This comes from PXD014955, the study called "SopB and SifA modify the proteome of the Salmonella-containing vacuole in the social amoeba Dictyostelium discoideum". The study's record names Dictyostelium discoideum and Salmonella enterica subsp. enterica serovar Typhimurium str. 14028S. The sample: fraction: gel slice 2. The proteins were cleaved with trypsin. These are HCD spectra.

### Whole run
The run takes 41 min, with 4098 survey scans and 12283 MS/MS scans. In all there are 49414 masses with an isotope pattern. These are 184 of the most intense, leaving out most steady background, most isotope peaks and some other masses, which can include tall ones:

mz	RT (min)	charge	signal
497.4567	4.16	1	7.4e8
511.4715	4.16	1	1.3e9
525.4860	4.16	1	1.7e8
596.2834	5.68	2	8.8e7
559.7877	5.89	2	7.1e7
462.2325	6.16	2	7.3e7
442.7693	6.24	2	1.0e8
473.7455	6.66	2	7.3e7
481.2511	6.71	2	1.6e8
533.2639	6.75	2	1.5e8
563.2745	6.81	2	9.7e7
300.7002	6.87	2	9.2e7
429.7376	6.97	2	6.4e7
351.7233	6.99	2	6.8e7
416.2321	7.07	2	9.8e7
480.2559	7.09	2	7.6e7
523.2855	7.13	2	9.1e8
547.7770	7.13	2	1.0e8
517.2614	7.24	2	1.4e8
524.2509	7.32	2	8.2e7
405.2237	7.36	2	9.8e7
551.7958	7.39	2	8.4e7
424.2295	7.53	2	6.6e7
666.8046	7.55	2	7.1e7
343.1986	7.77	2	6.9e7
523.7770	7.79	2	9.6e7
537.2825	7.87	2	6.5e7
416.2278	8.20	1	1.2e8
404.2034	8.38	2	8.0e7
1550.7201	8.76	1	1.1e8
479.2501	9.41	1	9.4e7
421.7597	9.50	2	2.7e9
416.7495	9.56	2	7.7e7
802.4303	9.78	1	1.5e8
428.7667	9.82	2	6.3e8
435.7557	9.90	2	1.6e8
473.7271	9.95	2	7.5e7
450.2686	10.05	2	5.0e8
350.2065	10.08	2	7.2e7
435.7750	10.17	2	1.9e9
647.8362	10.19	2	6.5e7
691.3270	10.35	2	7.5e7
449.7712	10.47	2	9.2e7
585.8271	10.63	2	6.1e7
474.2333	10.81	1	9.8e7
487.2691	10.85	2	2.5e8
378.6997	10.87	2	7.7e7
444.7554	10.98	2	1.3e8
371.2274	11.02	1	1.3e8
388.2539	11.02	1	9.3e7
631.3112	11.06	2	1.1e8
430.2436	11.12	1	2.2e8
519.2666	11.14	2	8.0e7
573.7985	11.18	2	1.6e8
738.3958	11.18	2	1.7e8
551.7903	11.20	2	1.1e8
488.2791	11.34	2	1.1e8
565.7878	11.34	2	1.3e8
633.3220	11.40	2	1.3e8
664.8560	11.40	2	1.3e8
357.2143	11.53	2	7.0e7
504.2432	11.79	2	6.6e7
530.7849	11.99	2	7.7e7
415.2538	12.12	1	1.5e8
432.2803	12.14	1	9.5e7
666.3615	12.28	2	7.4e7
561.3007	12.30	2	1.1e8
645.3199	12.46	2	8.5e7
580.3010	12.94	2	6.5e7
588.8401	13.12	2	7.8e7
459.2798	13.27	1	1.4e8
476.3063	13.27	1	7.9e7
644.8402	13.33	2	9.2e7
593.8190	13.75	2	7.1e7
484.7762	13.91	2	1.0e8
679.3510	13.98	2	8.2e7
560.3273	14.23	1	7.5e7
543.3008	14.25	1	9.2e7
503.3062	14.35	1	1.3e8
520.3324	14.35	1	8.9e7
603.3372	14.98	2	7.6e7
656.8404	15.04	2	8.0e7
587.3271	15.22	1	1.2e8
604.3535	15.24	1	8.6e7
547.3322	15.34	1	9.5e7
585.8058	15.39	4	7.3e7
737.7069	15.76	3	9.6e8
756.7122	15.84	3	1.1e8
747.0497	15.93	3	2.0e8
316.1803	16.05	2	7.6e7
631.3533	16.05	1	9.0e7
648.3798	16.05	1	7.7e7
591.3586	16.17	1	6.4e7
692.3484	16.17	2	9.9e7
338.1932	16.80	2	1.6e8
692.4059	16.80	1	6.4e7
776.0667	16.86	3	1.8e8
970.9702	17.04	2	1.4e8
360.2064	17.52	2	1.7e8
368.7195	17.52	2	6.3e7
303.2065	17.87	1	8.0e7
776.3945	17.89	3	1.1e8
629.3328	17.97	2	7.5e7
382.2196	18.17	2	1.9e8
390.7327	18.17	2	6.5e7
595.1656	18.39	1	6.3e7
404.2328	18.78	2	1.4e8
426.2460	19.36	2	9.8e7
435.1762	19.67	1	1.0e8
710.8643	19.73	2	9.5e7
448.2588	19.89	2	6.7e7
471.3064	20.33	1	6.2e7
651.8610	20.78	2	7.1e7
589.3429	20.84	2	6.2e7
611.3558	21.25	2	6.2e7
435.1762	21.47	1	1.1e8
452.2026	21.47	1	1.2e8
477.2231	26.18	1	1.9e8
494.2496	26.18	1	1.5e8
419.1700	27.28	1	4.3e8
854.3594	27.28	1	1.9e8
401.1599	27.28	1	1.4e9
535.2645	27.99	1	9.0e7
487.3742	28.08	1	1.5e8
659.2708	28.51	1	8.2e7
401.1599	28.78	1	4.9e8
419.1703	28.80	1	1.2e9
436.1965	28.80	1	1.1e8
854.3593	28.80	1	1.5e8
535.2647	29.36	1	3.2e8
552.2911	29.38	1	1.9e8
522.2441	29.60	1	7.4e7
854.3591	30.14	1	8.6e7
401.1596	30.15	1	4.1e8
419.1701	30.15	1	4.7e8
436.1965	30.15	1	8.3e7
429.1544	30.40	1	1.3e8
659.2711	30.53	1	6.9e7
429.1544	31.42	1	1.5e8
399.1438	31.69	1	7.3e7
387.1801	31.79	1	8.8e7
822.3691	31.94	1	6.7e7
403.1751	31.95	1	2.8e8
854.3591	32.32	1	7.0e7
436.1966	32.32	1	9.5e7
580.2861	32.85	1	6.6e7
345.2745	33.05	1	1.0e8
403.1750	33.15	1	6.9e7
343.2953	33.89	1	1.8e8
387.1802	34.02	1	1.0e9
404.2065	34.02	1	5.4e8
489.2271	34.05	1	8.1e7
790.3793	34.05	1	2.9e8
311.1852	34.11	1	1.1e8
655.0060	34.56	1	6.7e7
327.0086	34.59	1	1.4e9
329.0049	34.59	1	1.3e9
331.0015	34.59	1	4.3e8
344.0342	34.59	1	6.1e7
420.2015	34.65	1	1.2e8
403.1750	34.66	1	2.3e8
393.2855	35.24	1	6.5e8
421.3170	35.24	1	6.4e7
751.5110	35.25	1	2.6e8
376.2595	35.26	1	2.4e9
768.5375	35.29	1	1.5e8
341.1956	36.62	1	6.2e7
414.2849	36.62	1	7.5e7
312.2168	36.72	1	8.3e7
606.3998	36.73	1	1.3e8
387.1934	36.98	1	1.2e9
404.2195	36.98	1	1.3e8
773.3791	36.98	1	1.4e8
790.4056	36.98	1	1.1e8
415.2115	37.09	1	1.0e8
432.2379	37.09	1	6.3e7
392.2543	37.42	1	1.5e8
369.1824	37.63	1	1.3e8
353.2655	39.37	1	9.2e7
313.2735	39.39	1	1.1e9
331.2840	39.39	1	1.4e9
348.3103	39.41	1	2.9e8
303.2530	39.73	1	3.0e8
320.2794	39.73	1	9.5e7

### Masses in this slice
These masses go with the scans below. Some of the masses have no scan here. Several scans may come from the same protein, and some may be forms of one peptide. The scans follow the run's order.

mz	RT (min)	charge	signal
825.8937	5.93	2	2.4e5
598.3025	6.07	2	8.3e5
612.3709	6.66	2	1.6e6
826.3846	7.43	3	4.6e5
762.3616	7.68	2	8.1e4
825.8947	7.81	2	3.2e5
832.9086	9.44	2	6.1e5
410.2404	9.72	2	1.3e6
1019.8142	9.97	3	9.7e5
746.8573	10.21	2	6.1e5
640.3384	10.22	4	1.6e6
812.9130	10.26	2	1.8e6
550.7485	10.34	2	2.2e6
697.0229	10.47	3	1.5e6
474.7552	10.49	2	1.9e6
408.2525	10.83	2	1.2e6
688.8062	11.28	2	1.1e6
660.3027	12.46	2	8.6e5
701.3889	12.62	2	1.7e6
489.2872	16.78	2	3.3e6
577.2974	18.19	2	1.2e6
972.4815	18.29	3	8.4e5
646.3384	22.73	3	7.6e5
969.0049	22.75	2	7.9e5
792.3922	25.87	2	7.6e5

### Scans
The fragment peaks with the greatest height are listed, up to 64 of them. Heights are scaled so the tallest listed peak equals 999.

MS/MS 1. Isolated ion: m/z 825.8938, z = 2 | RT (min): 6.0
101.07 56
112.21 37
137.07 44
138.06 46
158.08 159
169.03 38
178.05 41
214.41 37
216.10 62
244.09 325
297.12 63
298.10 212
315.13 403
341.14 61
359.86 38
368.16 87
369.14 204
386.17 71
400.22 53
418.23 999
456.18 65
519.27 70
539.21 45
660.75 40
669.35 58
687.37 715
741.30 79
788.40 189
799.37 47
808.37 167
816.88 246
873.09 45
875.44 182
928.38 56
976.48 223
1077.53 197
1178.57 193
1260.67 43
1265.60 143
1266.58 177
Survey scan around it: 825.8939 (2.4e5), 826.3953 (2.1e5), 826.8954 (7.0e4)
Possible sequences: {"QDAASTTTSTPATPSSK": "99%"}
Source protein: Eukaryotic translation initiation factor 4 gamma (eif4g, Q553R3)
Interpreted peaks: a1 = 101.07 | a2 = 216.10 | b2 = 244.09 | b3-H2O = 297.12 | b3-NH3 = 298.10 | b3 = 315.13 | b4-H2O = 368.16 | b4-NH3 = 369.14 | b4 = 386.17 | y4-H2O = 400.22 | y4 = 418.23 | b5-NH3 = 456.18 | y5 = 519.27 | y7-H2O = 669.35 | y7 = 687.37 | y8 = 788.40 | precursor-H2O^2 = 816.88 | y9 = 875.44 | y10 = 976.48 | y11 = 1077.53 | y12 = 1178.57 | y13 = 1265.60

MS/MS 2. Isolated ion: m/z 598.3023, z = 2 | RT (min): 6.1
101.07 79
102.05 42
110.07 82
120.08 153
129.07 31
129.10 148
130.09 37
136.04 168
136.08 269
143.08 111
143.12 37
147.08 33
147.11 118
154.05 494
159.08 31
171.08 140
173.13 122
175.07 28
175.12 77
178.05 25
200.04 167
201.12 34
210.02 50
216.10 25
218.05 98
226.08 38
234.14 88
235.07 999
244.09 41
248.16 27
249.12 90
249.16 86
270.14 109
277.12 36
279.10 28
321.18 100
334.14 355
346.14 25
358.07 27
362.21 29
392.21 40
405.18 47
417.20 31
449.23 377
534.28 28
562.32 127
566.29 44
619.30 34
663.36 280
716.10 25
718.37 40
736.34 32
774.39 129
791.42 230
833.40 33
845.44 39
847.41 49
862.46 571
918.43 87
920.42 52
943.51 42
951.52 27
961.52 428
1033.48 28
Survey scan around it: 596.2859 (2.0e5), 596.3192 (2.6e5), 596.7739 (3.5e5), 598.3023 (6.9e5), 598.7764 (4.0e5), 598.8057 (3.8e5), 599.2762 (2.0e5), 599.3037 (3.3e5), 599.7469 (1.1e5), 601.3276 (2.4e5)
Possible sequences: {"SM[Oxidation]VAQTIGASSK": "99%"}
Source protein: eIF-2-alpha kinase activator GCN1 (gcn1, Q54WR2)
Interpreted peaks: immonium Q = 101.07 | int GA = 129.07 | y1-H2O = 129.10 | y1-NH3 = 130.09 | int SS-CO = 147.08 | y1 = 147.11 | int AS = 159.08 | b2-CH4SO = 171.08 | int SS = 175.07 | int GAS = 216.10 | y2 = 234.14 | b2 = 235.07 | b3-CH4SO = 270.14 | y3 = 321.18 | b3 = 334.14 | y4 = 392.21 | b4 = 405.18 | y5 = 449.23 | y6 = 562.32 | y7 = 663.36 | y8-NH3 = 774.39 | y8 = 791.42 | y9-NH3 = 845.44 | y9 = 862.46 | y10-H2O = 943.51 | y10 = 961.52

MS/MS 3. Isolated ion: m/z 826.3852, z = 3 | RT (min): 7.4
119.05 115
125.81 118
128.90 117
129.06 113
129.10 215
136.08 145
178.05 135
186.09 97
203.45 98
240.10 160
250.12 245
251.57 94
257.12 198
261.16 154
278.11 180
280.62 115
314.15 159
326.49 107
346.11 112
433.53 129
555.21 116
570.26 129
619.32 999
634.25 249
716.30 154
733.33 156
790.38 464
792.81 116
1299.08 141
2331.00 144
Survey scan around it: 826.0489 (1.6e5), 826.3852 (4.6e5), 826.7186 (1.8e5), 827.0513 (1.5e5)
Possible sequences: {"NYNNQVQGQQQQQQGNPNFNK via the M+1 peak": "90%"}
Source protein: Eukaryotic translation initiation factor 4 gamma (eif4g, Q553R3)
Interpreted peaks: y1-H2O = 129.10 | immonium Y = 136.08 | int QG = 186.09 | a2 = 250.12 | int QQ = 257.12 | y2 = 261.16 | b2 = 278.11 | int QGQ = 314.15 | y5 = 619.32 | b5 = 634.25 | b6-NH3 = 716.30 | b6 = 733.33 | y7 = 790.38

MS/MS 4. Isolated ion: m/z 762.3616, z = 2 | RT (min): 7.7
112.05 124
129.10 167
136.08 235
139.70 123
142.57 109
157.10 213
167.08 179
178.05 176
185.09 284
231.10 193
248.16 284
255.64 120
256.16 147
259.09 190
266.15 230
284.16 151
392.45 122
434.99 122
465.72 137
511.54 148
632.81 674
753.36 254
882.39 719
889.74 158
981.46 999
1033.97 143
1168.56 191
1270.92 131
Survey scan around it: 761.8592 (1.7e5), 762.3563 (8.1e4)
Possible sequences: {"EEPSVVESTTTDTK via the M+1 peak": "90%"}
Source protein: Eukaryotic translation initiation factor 4 gamma (eif4g, Q553R3)
Interpreted peaks: y1-H2O = 129.10 | int PS-CO = 157.10 | int PS-H2O = 167.08 | int PS = 185.09 | a2 = 231.10 | y2 = 248.16 | b2 = 259.09 | int PSV-H2O = 266.15 | int PSV = 284.16 | y12^2 = 632.81 | y7 = 753.36 | y8 = 882.39 | y9 = 981.46

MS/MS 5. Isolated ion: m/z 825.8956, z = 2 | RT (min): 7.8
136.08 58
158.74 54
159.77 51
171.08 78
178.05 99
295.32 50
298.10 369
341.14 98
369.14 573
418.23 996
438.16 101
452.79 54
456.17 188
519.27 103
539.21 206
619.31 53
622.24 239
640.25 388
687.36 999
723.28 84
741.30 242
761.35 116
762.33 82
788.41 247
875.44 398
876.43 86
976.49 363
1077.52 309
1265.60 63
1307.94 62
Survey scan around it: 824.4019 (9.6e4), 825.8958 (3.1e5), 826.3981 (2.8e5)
The same precursor as scan 1, but 2 min later. Shared peaks include that scan's y4, y5, y7, y8, y9, y10, y11 and y13.
Possible sequences: {"QDAASTTTSTPATPSSK": "99%"}
Source protein: Eukaryotic translation initiation factor 4 gamma (eif4g, Q553R3)
Interpreted peaks: b3-NH3 = 298.10 | b4-NH3 = 369.14 | y4 = 418.23 | b5-NH3 = 456.17 | y5 = 519.27 | y7 = 687.36 | y8 = 788.41 | y9 = 875.44 | y10 = 976.49 | y11 = 1077.52 | y13 = 1265.60

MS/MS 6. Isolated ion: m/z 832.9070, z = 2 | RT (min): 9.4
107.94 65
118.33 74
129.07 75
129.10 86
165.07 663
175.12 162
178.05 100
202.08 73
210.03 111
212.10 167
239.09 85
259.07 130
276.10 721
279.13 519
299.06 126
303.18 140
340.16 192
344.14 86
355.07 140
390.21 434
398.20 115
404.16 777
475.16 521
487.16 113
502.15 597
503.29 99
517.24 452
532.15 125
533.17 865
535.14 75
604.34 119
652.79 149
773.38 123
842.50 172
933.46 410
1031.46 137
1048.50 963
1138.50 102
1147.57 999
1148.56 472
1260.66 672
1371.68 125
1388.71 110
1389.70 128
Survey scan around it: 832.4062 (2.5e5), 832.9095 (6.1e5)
Possible sequences: {"M[Oxidation]QQLVDNSQTLSQR via the M+1 peak": "99%"}
Source protein: Eukaryotic translation initiation factor 4 gamma (eif4g, Q553R3)
Interpreted peaks: y1 = 175.12 | int NS = 202.08 | b2-CH4SO = 212.10 | b2-NH3 = 259.07 | b2 = 276.10 | y2 = 303.18 | b3-CH4SO = 340.16 | y3 = 390.21 | b3 = 404.16 | y4 = 503.29 | b4 = 517.24 | y5 = 604.34 | y8 = 933.46 | y9-NH3 = 1031.46 | y9 = 1048.50 | y10 = 1147.57 | y11 = 1260.66 | y12-NH3 = 1371.68 | y12 = 1388.71

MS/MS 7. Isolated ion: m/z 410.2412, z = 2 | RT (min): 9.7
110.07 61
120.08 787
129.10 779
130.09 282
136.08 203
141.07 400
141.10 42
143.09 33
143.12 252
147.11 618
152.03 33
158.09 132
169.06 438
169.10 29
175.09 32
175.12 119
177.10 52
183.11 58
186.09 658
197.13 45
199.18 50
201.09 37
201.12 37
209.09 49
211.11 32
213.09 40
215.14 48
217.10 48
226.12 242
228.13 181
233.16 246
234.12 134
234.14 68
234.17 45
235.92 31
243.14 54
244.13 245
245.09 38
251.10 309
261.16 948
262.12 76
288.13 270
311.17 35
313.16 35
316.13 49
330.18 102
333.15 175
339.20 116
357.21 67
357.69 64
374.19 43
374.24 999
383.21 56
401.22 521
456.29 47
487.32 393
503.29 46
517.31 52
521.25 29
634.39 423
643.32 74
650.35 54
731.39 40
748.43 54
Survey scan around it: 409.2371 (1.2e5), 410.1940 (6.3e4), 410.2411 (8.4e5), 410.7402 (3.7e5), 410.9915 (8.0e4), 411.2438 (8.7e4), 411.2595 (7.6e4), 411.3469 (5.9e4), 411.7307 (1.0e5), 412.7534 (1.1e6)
Possible sequences: {"ANFILNK": "99%"}
Source protein: Eukaryotic translation initiation factor 4 gamma (eif4g, Q553R3)
Interpreted peaks: immonium F = 120.08 | y1-H2O = 129.10 | y1-NH3 = 130.09 | y1 = 147.11 | a2 = 158.09 | b2-NH3 = 169.06 | b2 = 186.09 | int LN = 228.13 | int NF-CO = 234.12 | y2-H2O = 243.14 | y2-NH3 = 244.13 | y2 = 261.16 | int NF = 262.12 | b3-NH3 = 316.13 | b3 = 333.15 | y3-NH3 = 357.21 | y3 = 374.24 | y4 = 487.32 | y5 = 634.39 | y6 = 748.43

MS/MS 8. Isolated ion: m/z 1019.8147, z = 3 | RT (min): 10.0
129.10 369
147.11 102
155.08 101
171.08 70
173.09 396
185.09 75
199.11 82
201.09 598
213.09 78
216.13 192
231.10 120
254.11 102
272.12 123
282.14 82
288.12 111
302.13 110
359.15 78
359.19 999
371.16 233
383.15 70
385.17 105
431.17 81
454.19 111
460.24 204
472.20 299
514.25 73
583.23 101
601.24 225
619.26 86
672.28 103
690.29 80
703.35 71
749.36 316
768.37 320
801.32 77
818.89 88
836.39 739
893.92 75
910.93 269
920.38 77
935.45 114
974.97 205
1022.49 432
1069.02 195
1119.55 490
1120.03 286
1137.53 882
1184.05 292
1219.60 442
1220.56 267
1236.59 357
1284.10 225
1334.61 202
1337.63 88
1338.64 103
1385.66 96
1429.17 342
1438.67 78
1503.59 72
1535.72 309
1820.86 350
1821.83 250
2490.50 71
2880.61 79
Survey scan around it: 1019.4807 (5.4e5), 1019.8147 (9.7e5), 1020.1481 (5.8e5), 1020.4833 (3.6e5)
Possible sequences: {"AESTTEAETTSKPSTPTTVDSVSSTTTPDK via the M+1 peak": "99%"}
Source protein: Eukaryotic translation initiation factor 4 gamma (eif4g, Q553R3)
Interpreted peaks: y1-H2O = 129.10 | y1 = 147.11 | a2 = 173.09 | int PS = 185.09 | int TP = 199.11 | b2 = 201.09 | int PD = 213.09 | int SK = 216.13 | int TE = 231.10 | b3 = 288.12 | int TEA = 302.13 | y3 = 359.19 | b4-H2O = 371.16 | int TEAE = 431.17 | y4 = 460.24 | b5-H2O = 472.20 | int PTTVD = 514.25 | b6-H2O = 601.24 | b6 = 619.26 | b7-H2O = 672.28 | b7 = 690.29 | y7 = 749.36 | y15^2 = 768.37 | b8-H2O = 801.32 | y16^2 = 818.89 | y8 = 836.39 | b18^2 = 910.93 | b9 = 920.38 | y9 = 935.45 | y19^2 = 974.97 | y10 = 1022.49 | y21^2 = 1069.02 | y22^2 = 1119.55 | y11 = 1137.53 | y23^2 = 1184.05 | y24^2 = 1219.60 | y12 = 1236.59 | y25^2 = 1284.10 | y26^2 = 1334.61 | y13 = 1337.63 | y13 13C = 1338.64 | y14 = 1438.67 | y15 = 1535.72 | b18 = 1820.86

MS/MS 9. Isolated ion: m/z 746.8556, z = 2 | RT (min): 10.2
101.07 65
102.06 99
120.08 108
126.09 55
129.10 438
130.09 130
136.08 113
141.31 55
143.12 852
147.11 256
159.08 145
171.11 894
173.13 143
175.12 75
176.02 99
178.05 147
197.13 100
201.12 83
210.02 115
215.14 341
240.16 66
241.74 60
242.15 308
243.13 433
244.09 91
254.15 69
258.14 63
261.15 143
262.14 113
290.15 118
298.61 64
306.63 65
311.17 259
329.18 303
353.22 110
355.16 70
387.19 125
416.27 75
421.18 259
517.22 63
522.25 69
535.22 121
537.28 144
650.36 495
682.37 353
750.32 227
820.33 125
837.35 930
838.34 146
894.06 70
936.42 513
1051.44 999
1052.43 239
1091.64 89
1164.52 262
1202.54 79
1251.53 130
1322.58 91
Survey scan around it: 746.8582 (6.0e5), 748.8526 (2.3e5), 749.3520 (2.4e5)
Possible sequences: {"GIASLDVSNTNC[Carbamidomethyl]NK": "99%"}
Source protein: Protein CARMIL (carmil, Q95VZ3)
Interpreted peaks: y1-H2O = 129.10 | y1-NH3 = 130.09 | a2 = 143.12 | y1 = 147.11 | int AS = 159.08 | b2 = 171.11 | int SL-CO = 173.13 | int SL = 201.12 | b3 = 242.15 | y2 = 261.15 | b4-H2O = 311.17 | b4 = 329.18 | int ASLD = 387.19 | y3 = 421.18 | y9-H2O^2 = 517.22 | y4 = 535.22 | y6 = 750.32 | y7-NH3 = 820.33 | y7 = 837.35 | y8 = 936.42 | y9 = 1051.44 | y10 = 1164.52 | y12 = 1322.58

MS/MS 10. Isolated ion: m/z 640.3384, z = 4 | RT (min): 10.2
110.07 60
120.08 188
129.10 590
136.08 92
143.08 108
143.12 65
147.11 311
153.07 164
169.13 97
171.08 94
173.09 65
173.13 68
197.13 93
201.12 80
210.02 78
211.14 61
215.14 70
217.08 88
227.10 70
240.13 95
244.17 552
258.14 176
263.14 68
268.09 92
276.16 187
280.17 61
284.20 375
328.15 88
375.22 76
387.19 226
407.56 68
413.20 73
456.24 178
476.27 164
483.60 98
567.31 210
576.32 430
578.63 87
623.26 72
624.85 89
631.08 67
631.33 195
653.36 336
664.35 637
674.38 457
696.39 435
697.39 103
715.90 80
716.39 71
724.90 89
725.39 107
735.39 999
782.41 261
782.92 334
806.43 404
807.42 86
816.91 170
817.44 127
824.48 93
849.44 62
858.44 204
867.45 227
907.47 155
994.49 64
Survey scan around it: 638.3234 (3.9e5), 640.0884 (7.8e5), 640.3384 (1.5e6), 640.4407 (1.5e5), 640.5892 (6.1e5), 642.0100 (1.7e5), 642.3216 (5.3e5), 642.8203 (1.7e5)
Possible sequences: {"KEEPIVKPETPVTDSTAASTTVEK via the M+1 peak": "99%"}
Source protein: Eukaryotic translation initiation factor 4 gamma (eif4g, Q553R3)
Interpreted peaks: y1-H2O = 129.10 | int AA = 143.08 | y1 = 147.11 | int PV-CO = 169.13 | int TA = 173.09 | int VT-CO = 173.13 | int PV = 197.13 | int VT = 201.12 | int PI = 211.14 | int TD = 217.08 | int EP = 227.10 | b2-H2O = 240.13 | b2 = 258.14 | y2 = 276.16 | int PET = 328.15 | y3 = 375.22 | b3 = 387.19 | int PVTD = 413.20 | int KPET = 456.24 | y4 = 476.27 | b13^3 = 483.60 | b10-H2O^2 = 567.31 | b10^2 = 576.32 | b11^2 = 624.85 | y6 = 664.35 | b12^2 = 674.38 | b6 = 696.39 | b13-H2O^2 = 715.90 | b13-NH3^2 = 716.39 | b13^2 = 724.90 | y7 = 735.39 | b14^2 = 782.41 | b14^2 13C = 782.92 | y8 = 806.43 | b7 = 824.48 | b16-H2O^2 = 867.45 | y9 = 907.47

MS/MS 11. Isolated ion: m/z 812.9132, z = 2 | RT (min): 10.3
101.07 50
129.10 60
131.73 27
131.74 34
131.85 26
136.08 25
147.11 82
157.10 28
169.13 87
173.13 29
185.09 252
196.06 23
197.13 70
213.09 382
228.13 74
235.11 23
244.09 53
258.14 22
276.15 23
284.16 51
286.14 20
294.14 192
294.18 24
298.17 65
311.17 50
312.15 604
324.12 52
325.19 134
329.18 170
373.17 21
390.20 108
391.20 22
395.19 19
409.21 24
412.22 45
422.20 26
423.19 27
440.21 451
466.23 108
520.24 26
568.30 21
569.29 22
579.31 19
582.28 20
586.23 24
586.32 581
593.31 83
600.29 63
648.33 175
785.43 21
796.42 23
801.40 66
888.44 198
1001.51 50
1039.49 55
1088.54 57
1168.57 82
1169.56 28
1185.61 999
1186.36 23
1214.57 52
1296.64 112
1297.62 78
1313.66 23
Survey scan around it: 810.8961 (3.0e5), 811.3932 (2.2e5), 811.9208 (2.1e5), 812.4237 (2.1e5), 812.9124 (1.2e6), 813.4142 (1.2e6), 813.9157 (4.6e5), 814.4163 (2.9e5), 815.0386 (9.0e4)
Possible sequences: {"DPVQPSISSQPVNEK": "99%"}
Source protein: Eukaryotic translation initiation factor 4 gamma (eif4g, Q553R3)
Interpreted peaks: immonium Q = 101.07 | y1-H2O = 129.10 | y1 = 147.11 | int PV-CO = 169.13 | a2 = 185.09 | int PV = 197.13 | b2 = 213.09 | int VQ = 228.13 | int NE = 244.09 | y2-H2O = 258.14 | y2 = 276.15 | a3 = 284.16 | b3-H2O = 294.14 | int PSI = 298.17 | int PVN = 311.17 | b3 = 312.15 | int PVQ = 325.19 | y3-NH3 = 373.17 | y3 = 390.20 | a4 = 412.22 | b4-H2O = 422.20 | b4-NH3 = 423.19 | b4 = 440.21 | b5-NH3 = 520.24 | y5-H2O = 568.30 | y5-NH3 = 569.29 | y5 = 586.32 | y11^2 = 593.31 | int PSISSQ = 600.29 | y12-H2O^2 = 648.33 | y7 = 801.40 | y8 = 888.44 | y9 = 1001.51 | b10 = 1039.49 | y10 = 1088.54 | y11-NH3 = 1168.57 | y11 = 1185.61 | y12-NH3 = 1296.64 | y12 = 1313.66

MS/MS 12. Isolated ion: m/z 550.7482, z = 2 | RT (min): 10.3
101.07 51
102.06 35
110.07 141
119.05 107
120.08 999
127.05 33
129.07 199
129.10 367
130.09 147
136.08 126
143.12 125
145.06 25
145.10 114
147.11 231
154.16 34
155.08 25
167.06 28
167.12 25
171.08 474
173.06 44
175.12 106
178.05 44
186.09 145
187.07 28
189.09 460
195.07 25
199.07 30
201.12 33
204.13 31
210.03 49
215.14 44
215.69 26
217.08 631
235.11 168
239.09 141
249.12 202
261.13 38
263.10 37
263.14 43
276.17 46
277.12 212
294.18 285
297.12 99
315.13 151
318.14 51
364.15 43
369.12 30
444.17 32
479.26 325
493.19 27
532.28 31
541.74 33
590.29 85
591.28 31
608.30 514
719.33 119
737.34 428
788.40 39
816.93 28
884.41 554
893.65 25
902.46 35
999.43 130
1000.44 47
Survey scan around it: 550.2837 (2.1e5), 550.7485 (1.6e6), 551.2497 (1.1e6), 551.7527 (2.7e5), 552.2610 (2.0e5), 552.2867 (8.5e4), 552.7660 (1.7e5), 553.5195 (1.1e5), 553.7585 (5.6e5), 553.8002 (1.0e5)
Possible sequences: {"TDFEEGQFK": "99%"}
Source protein: Eukaryotic translation initiation factor 4 gamma (eif4g, Q553R3)
Interpreted peaks: immonium Q = 101.07 | immonium E = 102.06 | immonium F = 120.08 | y1-H2O = 129.10 | y1-NH3 = 130.09 | y1 = 147.11 | int GQ = 186.09 | int EG = 187.07 | a2 = 189.09 | b2-H2O = 199.07 | b2 = 217.08 | int DF-CO = 235.11 | int FE-CO = 249.12 | int DF = 263.10 | y2-H2O = 276.17 | int FE = 277.12 | y2 = 294.18 | int EGQ-H2O = 297.12 | int EGQ = 315.13 | b3 = 364.15 | int EEGQ = 444.17 | y4 = 479.26 | b4 = 493.19 | precursor-H2O^2 = 541.74 | y5-H2O = 590.29 | y5-NH3 = 591.28 | y5 = 608.30 | y6-H2O = 719.33 | y6 = 737.34 | y7 = 884.41

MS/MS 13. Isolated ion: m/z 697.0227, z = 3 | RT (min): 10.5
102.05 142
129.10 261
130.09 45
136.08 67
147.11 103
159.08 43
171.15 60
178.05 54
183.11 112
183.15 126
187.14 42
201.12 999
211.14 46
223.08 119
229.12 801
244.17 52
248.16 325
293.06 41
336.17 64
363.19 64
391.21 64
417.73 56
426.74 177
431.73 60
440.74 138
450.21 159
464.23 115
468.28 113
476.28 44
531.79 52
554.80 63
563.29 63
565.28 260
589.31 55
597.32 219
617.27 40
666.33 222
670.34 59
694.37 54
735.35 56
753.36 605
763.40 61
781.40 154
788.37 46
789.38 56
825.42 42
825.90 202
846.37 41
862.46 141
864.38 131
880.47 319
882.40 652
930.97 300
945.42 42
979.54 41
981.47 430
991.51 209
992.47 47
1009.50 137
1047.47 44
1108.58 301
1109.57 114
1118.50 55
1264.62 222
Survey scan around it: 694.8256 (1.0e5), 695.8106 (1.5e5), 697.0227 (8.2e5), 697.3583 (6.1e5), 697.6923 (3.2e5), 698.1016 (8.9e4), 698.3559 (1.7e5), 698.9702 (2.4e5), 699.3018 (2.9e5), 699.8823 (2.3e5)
Possible sequences: {"VEPIKEEPSVVESTTTDTK": "99%"}
Source protein: Eukaryotic translation initiation factor 4 gamma (eif4g, Q553R3)
Interpreted peaks: immonium E = 102.05 | y1-H2O = 129.10 | y1-NH3 = 130.09 | y1 = 147.11 | int PI-CO = 183.15 | a2 = 201.12 | int PI = 211.14 | b2 = 229.12 | y2 = 248.16 | y3 = 363.19 | y4 = 464.23 | int EPIK = 468.28 | b10^2 = 554.80 | y5 = 565.28 | int PIKEE = 597.32 | y6 = 666.33 | y7-H2O = 735.35 | y7 = 753.36 | b7 = 825.42 | y15^2 = 825.90 | y8-H2O = 864.38 | y8 = 882.40 | y17^2 = 930.97 | y9 = 981.47 | b9-H2O = 991.51 | b9-NH3 = 992.47 | b9 = 1009.50 | b10 = 1108.58 | y12 = 1264.62

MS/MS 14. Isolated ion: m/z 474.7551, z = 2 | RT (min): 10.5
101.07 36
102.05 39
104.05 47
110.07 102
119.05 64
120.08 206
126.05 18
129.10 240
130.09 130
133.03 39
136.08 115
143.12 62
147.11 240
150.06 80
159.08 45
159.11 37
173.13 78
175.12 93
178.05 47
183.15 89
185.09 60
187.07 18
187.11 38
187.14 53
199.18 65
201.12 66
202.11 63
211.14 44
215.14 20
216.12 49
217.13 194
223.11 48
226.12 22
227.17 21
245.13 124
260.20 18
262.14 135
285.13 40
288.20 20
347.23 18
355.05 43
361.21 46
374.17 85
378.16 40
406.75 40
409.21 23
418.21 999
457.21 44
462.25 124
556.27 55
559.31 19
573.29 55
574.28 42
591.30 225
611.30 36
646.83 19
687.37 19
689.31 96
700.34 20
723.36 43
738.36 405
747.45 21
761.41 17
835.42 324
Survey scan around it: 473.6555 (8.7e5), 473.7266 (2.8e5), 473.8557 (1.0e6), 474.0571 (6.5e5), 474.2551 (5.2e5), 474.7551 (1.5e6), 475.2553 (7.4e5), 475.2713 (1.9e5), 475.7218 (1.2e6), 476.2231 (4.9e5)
Possible sequences: {"IPFETVDK": "99%"}
Source protein: Eukaryotic translation initiation factor 4 gamma (eif4g, Q553R3)
Interpreted peaks: immonium E = 102.05 | immonium F = 120.08 | y1-H2O = 129.10 | y1-NH3 = 130.09 | y1 = 147.11 | int TV-CO = 173.13 | a2 = 183.15 | int TV = 201.12 | b2 = 211.14 | int PF-CO = 217.13 | int PF = 245.13 | y2 = 262.14 | y3 = 361.21 | int PFE = 374.17 | int FET = 378.16 | y7-H2O^2 = 409.21 | y7^2 = 418.21 | y4 = 462.25 | y5-H2O = 573.29 | int PFETV = 574.28 | y5 = 591.30 | b6 = 687.37 | int PFETVD = 689.31 | y6 = 738.36 | y7 = 835.42

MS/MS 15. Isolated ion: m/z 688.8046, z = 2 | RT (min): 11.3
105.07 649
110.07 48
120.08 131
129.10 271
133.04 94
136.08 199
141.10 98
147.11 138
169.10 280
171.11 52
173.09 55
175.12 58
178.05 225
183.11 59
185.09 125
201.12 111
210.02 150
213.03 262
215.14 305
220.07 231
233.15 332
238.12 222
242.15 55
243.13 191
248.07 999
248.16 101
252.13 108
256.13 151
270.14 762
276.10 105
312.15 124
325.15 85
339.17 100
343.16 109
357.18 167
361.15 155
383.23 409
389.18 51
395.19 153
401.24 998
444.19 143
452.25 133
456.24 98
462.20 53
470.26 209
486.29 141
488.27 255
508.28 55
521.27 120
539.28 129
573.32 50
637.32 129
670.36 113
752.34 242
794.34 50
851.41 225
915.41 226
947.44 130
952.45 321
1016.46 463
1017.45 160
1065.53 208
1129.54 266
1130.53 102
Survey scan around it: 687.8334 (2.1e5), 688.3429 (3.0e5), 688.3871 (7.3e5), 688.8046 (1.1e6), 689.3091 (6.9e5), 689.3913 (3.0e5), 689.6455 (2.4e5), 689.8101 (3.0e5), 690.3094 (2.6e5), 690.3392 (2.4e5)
Possible sequences: {"SC[Carbamidomethyl]LTYDELM[Oxidation]TK": "99%"}
Source protein: Protein DD3-3 (DD3-3, Q58A42)
Interpreted peaks: y1-H2O = 129.10 | immonium C(cam) = 133.04 | immonium Y = 136.08 | y1 = 147.11 | a2 = 220.07 | b2 = 248.07 | y2 = 248.16 | b3 = 361.15 | y3 = 395.19 | b4-H2O = 444.19 | b4 = 462.20 | y4 = 508.28 | y5-CH4SO = 573.32 | y5 = 637.32 | y6 = 752.34 | y7-CH4SO = 851.41 | y7 = 915.41 | y8-CH4SO = 952.45 | y8 = 1016.46 | y9 = 1129.54

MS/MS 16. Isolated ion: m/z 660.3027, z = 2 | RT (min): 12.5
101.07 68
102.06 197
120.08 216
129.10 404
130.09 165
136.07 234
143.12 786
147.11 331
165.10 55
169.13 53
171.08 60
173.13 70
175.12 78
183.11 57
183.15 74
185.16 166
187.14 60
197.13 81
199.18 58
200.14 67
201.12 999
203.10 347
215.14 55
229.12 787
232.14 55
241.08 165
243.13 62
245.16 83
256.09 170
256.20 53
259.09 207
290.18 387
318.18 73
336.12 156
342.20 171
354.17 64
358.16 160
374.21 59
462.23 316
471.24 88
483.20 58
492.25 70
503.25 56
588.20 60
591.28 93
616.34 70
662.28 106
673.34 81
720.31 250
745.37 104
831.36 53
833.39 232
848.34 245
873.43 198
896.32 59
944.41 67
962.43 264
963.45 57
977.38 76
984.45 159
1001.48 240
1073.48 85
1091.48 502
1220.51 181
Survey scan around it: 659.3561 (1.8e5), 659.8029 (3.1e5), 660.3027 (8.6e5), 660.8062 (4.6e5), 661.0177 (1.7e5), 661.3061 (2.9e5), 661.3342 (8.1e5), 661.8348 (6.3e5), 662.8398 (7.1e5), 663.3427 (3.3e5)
Possible sequences: {"VEEELEEWEK": "99%"}
Source protein: Eukaryotic translation initiation factor 4 gamma (eif4g, Q553R3)
Interpreted peaks: immonium E = 102.06 | y1-H2O = 129.10 | y1-NH3 = 130.09 | y1 = 147.11 | a2 = 201.12 | b2 = 229.12 | b3 = 358.16 | y3 = 462.23 | y4 = 591.28 | y5 = 720.31 | y6 = 833.39 | y7-H2O = 944.41 | y7 = 962.43 | y8-H2O = 1073.48 | y8 = 1091.48 | y9 = 1220.51

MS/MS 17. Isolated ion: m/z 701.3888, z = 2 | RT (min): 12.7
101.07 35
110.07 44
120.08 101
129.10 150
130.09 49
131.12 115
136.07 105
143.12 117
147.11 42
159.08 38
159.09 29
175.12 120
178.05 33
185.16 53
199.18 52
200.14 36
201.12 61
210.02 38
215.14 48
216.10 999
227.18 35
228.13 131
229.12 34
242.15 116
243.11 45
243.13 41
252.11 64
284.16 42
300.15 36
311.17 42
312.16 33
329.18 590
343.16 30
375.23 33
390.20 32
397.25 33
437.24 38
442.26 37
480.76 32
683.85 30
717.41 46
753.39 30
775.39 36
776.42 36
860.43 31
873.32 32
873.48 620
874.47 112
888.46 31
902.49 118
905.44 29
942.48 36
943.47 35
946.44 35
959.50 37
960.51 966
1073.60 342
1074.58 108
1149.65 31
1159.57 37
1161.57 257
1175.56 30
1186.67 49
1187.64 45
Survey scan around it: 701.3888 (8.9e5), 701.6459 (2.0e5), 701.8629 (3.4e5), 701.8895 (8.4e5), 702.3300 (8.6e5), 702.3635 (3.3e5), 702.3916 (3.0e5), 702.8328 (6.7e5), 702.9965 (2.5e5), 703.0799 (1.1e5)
Possible sequences: {"TNLISPSQSVLSR": "99%"}
Source protein: eIF-2-alpha kinase activator GCN1 (gcn1, Q54WR2)
Interpreted peaks: immonium Q = 101.07 | y1 = 175.12 | int LI-CO = 199.18 | int NL-CO = 200.14 | int IS = 201.12 | b2 = 216.10 | int LI = 227.18 | int NL = 228.13 | b3-H2O = 311.17 | b3-NH3 = 312.16 | b3 = 329.18 | y3 = 375.23 | y8^2 = 437.24 | b4 = 442.26 | y9^2 = 480.76 | y7 = 776.42 | y8 = 873.48 | y9 = 960.51 | y10 = 1073.60 | y11 = 1186.67

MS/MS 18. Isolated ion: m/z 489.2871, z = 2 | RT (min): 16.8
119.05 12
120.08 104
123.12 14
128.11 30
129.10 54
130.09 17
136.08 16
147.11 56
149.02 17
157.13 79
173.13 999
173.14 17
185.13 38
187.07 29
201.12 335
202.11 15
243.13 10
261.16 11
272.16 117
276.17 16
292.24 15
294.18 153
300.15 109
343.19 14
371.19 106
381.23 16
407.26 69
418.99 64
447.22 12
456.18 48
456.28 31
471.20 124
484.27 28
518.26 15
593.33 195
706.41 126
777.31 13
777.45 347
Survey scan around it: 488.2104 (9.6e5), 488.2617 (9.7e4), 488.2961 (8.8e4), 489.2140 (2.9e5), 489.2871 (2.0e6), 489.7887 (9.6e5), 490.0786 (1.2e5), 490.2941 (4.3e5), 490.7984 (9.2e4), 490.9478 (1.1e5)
Possible sequences: {"SLALGEIFK": "99%"}
Source protein: eIF-2-alpha kinase activator GCN1 (gcn1, Q54WR2)
Interpreted peaks: immonium F = 120.08 | y1-H2O = 129.10 | y1-NH3 = 130.09 | y1 = 147.11 | int LA-CO = 157.13 | a2 = 173.13 | int LA = 185.13 | int GE = 187.07 | b2 = 201.12 | int EI = 243.13 | int IF = 261.16 | b3 = 272.16 | y2-H2O = 276.17 | y2 = 294.18 | int LGE = 300.15 | int ALGE = 371.19 | y3 = 407.26 | int GEIF = 447.22 | y5 = 593.33 | y6 = 706.41 | y7 = 777.45

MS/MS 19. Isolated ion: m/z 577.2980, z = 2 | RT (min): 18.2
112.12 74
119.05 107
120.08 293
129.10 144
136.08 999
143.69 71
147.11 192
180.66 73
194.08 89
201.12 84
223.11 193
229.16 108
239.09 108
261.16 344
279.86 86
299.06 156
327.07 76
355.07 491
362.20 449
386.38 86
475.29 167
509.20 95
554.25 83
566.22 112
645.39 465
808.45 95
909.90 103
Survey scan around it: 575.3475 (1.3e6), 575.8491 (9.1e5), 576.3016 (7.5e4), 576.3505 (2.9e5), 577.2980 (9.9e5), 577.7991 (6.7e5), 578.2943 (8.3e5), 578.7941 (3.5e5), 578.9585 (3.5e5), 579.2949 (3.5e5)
Possible sequences: {"[Gln->pyro-Glu]-QFSYGLITNK": "99%"}
Source protein: Protein CARMIL (carmil, Q95VZ3)
Interpreted peaks: immonium F = 120.08 | y1-H2O = 129.10 | immonium Y = 136.08 | y1 = 147.11 | y2 = 261.16 | y3 = 362.20 | y4 = 475.29 | b4 = 509.20 | b5 = 566.22 | y6 = 645.39 | y7 = 808.45

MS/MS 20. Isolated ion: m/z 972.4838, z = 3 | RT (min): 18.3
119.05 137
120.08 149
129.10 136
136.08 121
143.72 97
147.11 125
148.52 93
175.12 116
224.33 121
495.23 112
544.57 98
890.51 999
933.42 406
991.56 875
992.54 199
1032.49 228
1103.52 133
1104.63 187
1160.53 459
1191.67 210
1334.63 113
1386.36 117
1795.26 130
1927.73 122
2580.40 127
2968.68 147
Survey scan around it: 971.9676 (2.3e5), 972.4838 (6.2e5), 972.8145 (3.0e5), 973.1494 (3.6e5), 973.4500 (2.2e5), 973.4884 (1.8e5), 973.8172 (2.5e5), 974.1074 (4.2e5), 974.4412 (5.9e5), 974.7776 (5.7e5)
Possible sequences: {"KGEEDFNIVQSSDSSTSITPATSLVFR": "90%"}
Source protein: Eukaryotic translation initiation factor 4 gamma (eif4g, Q553R3)
Interpreted peaks: immonium F = 120.08 | y1 = 175.12 | y8 = 890.51 | b8 = 933.42 | y9 = 991.56 | b9 = 1032.49 | y10 = 1104.63 | y11 = 1191.67 | b12 = 1334.63

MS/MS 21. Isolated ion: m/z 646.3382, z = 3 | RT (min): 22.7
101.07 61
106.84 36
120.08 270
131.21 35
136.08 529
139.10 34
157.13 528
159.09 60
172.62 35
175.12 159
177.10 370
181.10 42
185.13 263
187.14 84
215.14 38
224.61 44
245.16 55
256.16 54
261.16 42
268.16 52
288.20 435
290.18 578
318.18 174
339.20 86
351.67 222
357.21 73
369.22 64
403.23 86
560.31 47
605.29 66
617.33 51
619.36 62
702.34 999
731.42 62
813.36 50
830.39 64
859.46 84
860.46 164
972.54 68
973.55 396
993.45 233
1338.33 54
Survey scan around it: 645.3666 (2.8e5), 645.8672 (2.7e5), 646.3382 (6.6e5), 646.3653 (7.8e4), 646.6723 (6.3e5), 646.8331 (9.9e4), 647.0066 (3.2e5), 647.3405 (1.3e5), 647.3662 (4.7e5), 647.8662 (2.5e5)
Possible sequences: {"AIATIVDFLYQPSDDLR": "99%"}
Source protein: eIF-2-alpha kinase activator GCN1 (gcn1, Q54WR2)
Interpreted peaks: immonium Q = 101.07 | immonium F = 120.08 | immonium Y = 136.08 | a2 = 157.13 | y1 = 175.12 | b2 = 185.13 | int TI-CO = 187.14 | int TI = 215.14 | b3 = 256.16 | int FL = 261.16 | y2 = 288.20 | b4-H2O = 339.20 | y6^2 = 351.67 | b4 = 357.21 | y3 = 403.23 | y5 = 605.29 | y6 = 702.34 | y7-NH3 = 813.36 | y7 = 830.39 | y8 = 993.45

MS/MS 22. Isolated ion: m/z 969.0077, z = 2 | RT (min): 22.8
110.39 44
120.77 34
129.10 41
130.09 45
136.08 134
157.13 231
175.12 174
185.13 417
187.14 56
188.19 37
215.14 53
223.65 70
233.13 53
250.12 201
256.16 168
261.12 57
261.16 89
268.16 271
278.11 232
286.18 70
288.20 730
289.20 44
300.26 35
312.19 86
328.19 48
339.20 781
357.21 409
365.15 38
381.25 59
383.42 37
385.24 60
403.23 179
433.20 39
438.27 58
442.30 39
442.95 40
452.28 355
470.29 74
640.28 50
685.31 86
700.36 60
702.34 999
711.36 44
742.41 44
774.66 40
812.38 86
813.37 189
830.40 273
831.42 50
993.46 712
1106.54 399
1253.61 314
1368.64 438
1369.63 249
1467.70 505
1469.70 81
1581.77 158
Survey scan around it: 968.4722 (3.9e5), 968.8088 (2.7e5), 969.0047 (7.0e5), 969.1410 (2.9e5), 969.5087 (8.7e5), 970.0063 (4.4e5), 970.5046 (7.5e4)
Same neutral mass as scan 21, at another charge and at about the same time. The peaks in common include that scan's b3, b4, y1, y2, y3, y6, y7 and y8.
Possible sequences: {"AIATIVDFLYQPSDDLR": "99%"}
Source protein: eIF-2-alpha kinase activator GCN1 (gcn1, Q54WR2)
Interpreted peaks: immonium Y = 136.08 | a2 = 157.13 | y1 = 175.12 | b2 = 185.13 | int TI-CO = 187.14 | int TI = 215.14 | b3 = 256.16 | int IAT-H2O = 268.16 | int IAT = 286.18 | y2 = 288.20 | int IVD = 328.19 | b4-H2O = 339.20 | b4 = 357.21 | int ATIV = 385.24 | y3 = 403.23 | b5-H2O = 452.28 | b5 = 470.29 | y6-NH3 = 685.31 | y6 = 702.34 | y7-H2O = 812.38 | y7-NH3 = 813.37 | y7 = 830.40 | y8 = 993.46 | y9 = 1106.54 | y10 = 1253.61 | y11 = 1368.64 | y12 = 1467.70

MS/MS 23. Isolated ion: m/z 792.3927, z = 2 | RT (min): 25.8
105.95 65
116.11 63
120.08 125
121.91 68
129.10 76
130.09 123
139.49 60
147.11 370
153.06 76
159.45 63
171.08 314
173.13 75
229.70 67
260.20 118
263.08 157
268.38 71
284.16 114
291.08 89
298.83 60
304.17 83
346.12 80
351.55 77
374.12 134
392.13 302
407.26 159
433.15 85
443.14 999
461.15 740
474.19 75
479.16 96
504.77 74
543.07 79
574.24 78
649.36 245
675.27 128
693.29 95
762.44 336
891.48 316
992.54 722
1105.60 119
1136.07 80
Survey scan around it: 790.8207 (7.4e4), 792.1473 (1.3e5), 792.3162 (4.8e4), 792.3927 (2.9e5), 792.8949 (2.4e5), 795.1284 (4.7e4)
Possible sequences: {"C[Pyro-carbamidomethyl]FTSLTELNQFIK": "75%"}
Source protein: eIF-2-alpha kinase activator GCN1 (gcn1, Q54WR2), if the peptide is right
Interpreted peaks: immonium F = 120.08 | y1-H2O = 129.10 | y1-NH3 = 130.09 | y1 = 147.11 | y2 = 260.20 | a2 = 263.08 | b2 = 291.08 | b3-H2O = 374.12 | b3 = 392.13 | y3 = 407.26 | b4-H2O = 461.15 | b4 = 479.16 | b5-H2O = 574.24 | y5 = 649.36 | b6-H2O = 675.27 | b6 = 693.29 | y6 = 762.44 | y7 = 891.48 | y8 = 992.54 | y9 = 1105.60

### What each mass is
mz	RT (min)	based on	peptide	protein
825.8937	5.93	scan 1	QDAASTTTSTPATPSSK	eif4g
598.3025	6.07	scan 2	SM[Oxidation]VAQTIGASSK	gcn1
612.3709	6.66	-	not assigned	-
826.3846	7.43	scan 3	NYNNQVQGQQQQQQGNPNFNK via the M+1 peak	eif4g
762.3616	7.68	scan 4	EEPSVVESTTTDTK via the M+1 peak	eif4g
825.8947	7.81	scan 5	QDAASTTTSTPATPSSK	eif4g
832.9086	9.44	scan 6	M[Oxidation]QQLVDNSQTLSQR via the M+1 peak	eif4g
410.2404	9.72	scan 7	ANFILNK	eif4g
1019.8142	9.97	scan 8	AESTTEAETTSKPSTPTTVDSVSSTTTPDK via the M+1 peak	eif4g
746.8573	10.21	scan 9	GIASLDVSNTNC[Carbamidomethyl]NK	carmil
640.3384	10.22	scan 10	KEEPIVKPETPVTDSTAASTTVEK via the M+1 peak	eif4g
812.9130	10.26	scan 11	DPVQPSISSQPVNEK	eif4g
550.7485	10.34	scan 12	TDFEEGQFK	eif4g
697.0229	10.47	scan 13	VEPIKEEPSVVESTTTDTK	eif4g
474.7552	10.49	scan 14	IPFETVDK	eif4g
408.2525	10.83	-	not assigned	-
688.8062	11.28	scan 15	SC[Carbamidomethyl]LTYDELM[Oxidation]TK	DD3-3
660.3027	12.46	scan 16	VEEELEEWEK	eif4g
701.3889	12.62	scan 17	TNLISPSQSVLSR	gcn1
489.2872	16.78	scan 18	SLALGEIFK	gcn1
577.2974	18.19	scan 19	[Gln->pyro-Glu]-QFSYGLITNK	carmil
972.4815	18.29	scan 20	KGEEDFNIVQSSDSSTSITPATSLVFR	eif4g
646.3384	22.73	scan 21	AIATIVDFLYQPSDDLR	gcn1
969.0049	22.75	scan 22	AIATIVDFLYQPSDDLR	gcn1
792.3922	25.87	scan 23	C[Pyro-carbamidomethyl]FTSLTELNQFIK (uncertain)	gcn1, if the peptide is right

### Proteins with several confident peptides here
- Scans 1, 3, 4, 5, 6, 7, 8, 10, 11, 12, 13, 14, 16 and 20: 13 peptides of Eukaryotic translation initiation factor 4 gamma (eif4g, Q553R3). These scans cover residues 325-371, 464-482, 506-529, 553-589, 680-700, 739-753, 773-779, 895-902, 913-921 and 997-1010 of its 1377 residues.
- Scans 2, 17, 18, 21 and 22: 4 peptides of eIF-2-alpha kinase activator GCN1 (gcn1, Q54WR2). These scans cover residues 2430-2458, 2472-2484 and 2488-2496 of its 2667 residues. Scan 23 may belong here too.
- Scans 9 and 19: 2 peptides of Protein CARMIL (carmil, Q95VZ3). These scans cover residues 93-102 and 299-312 of its 1050 residues.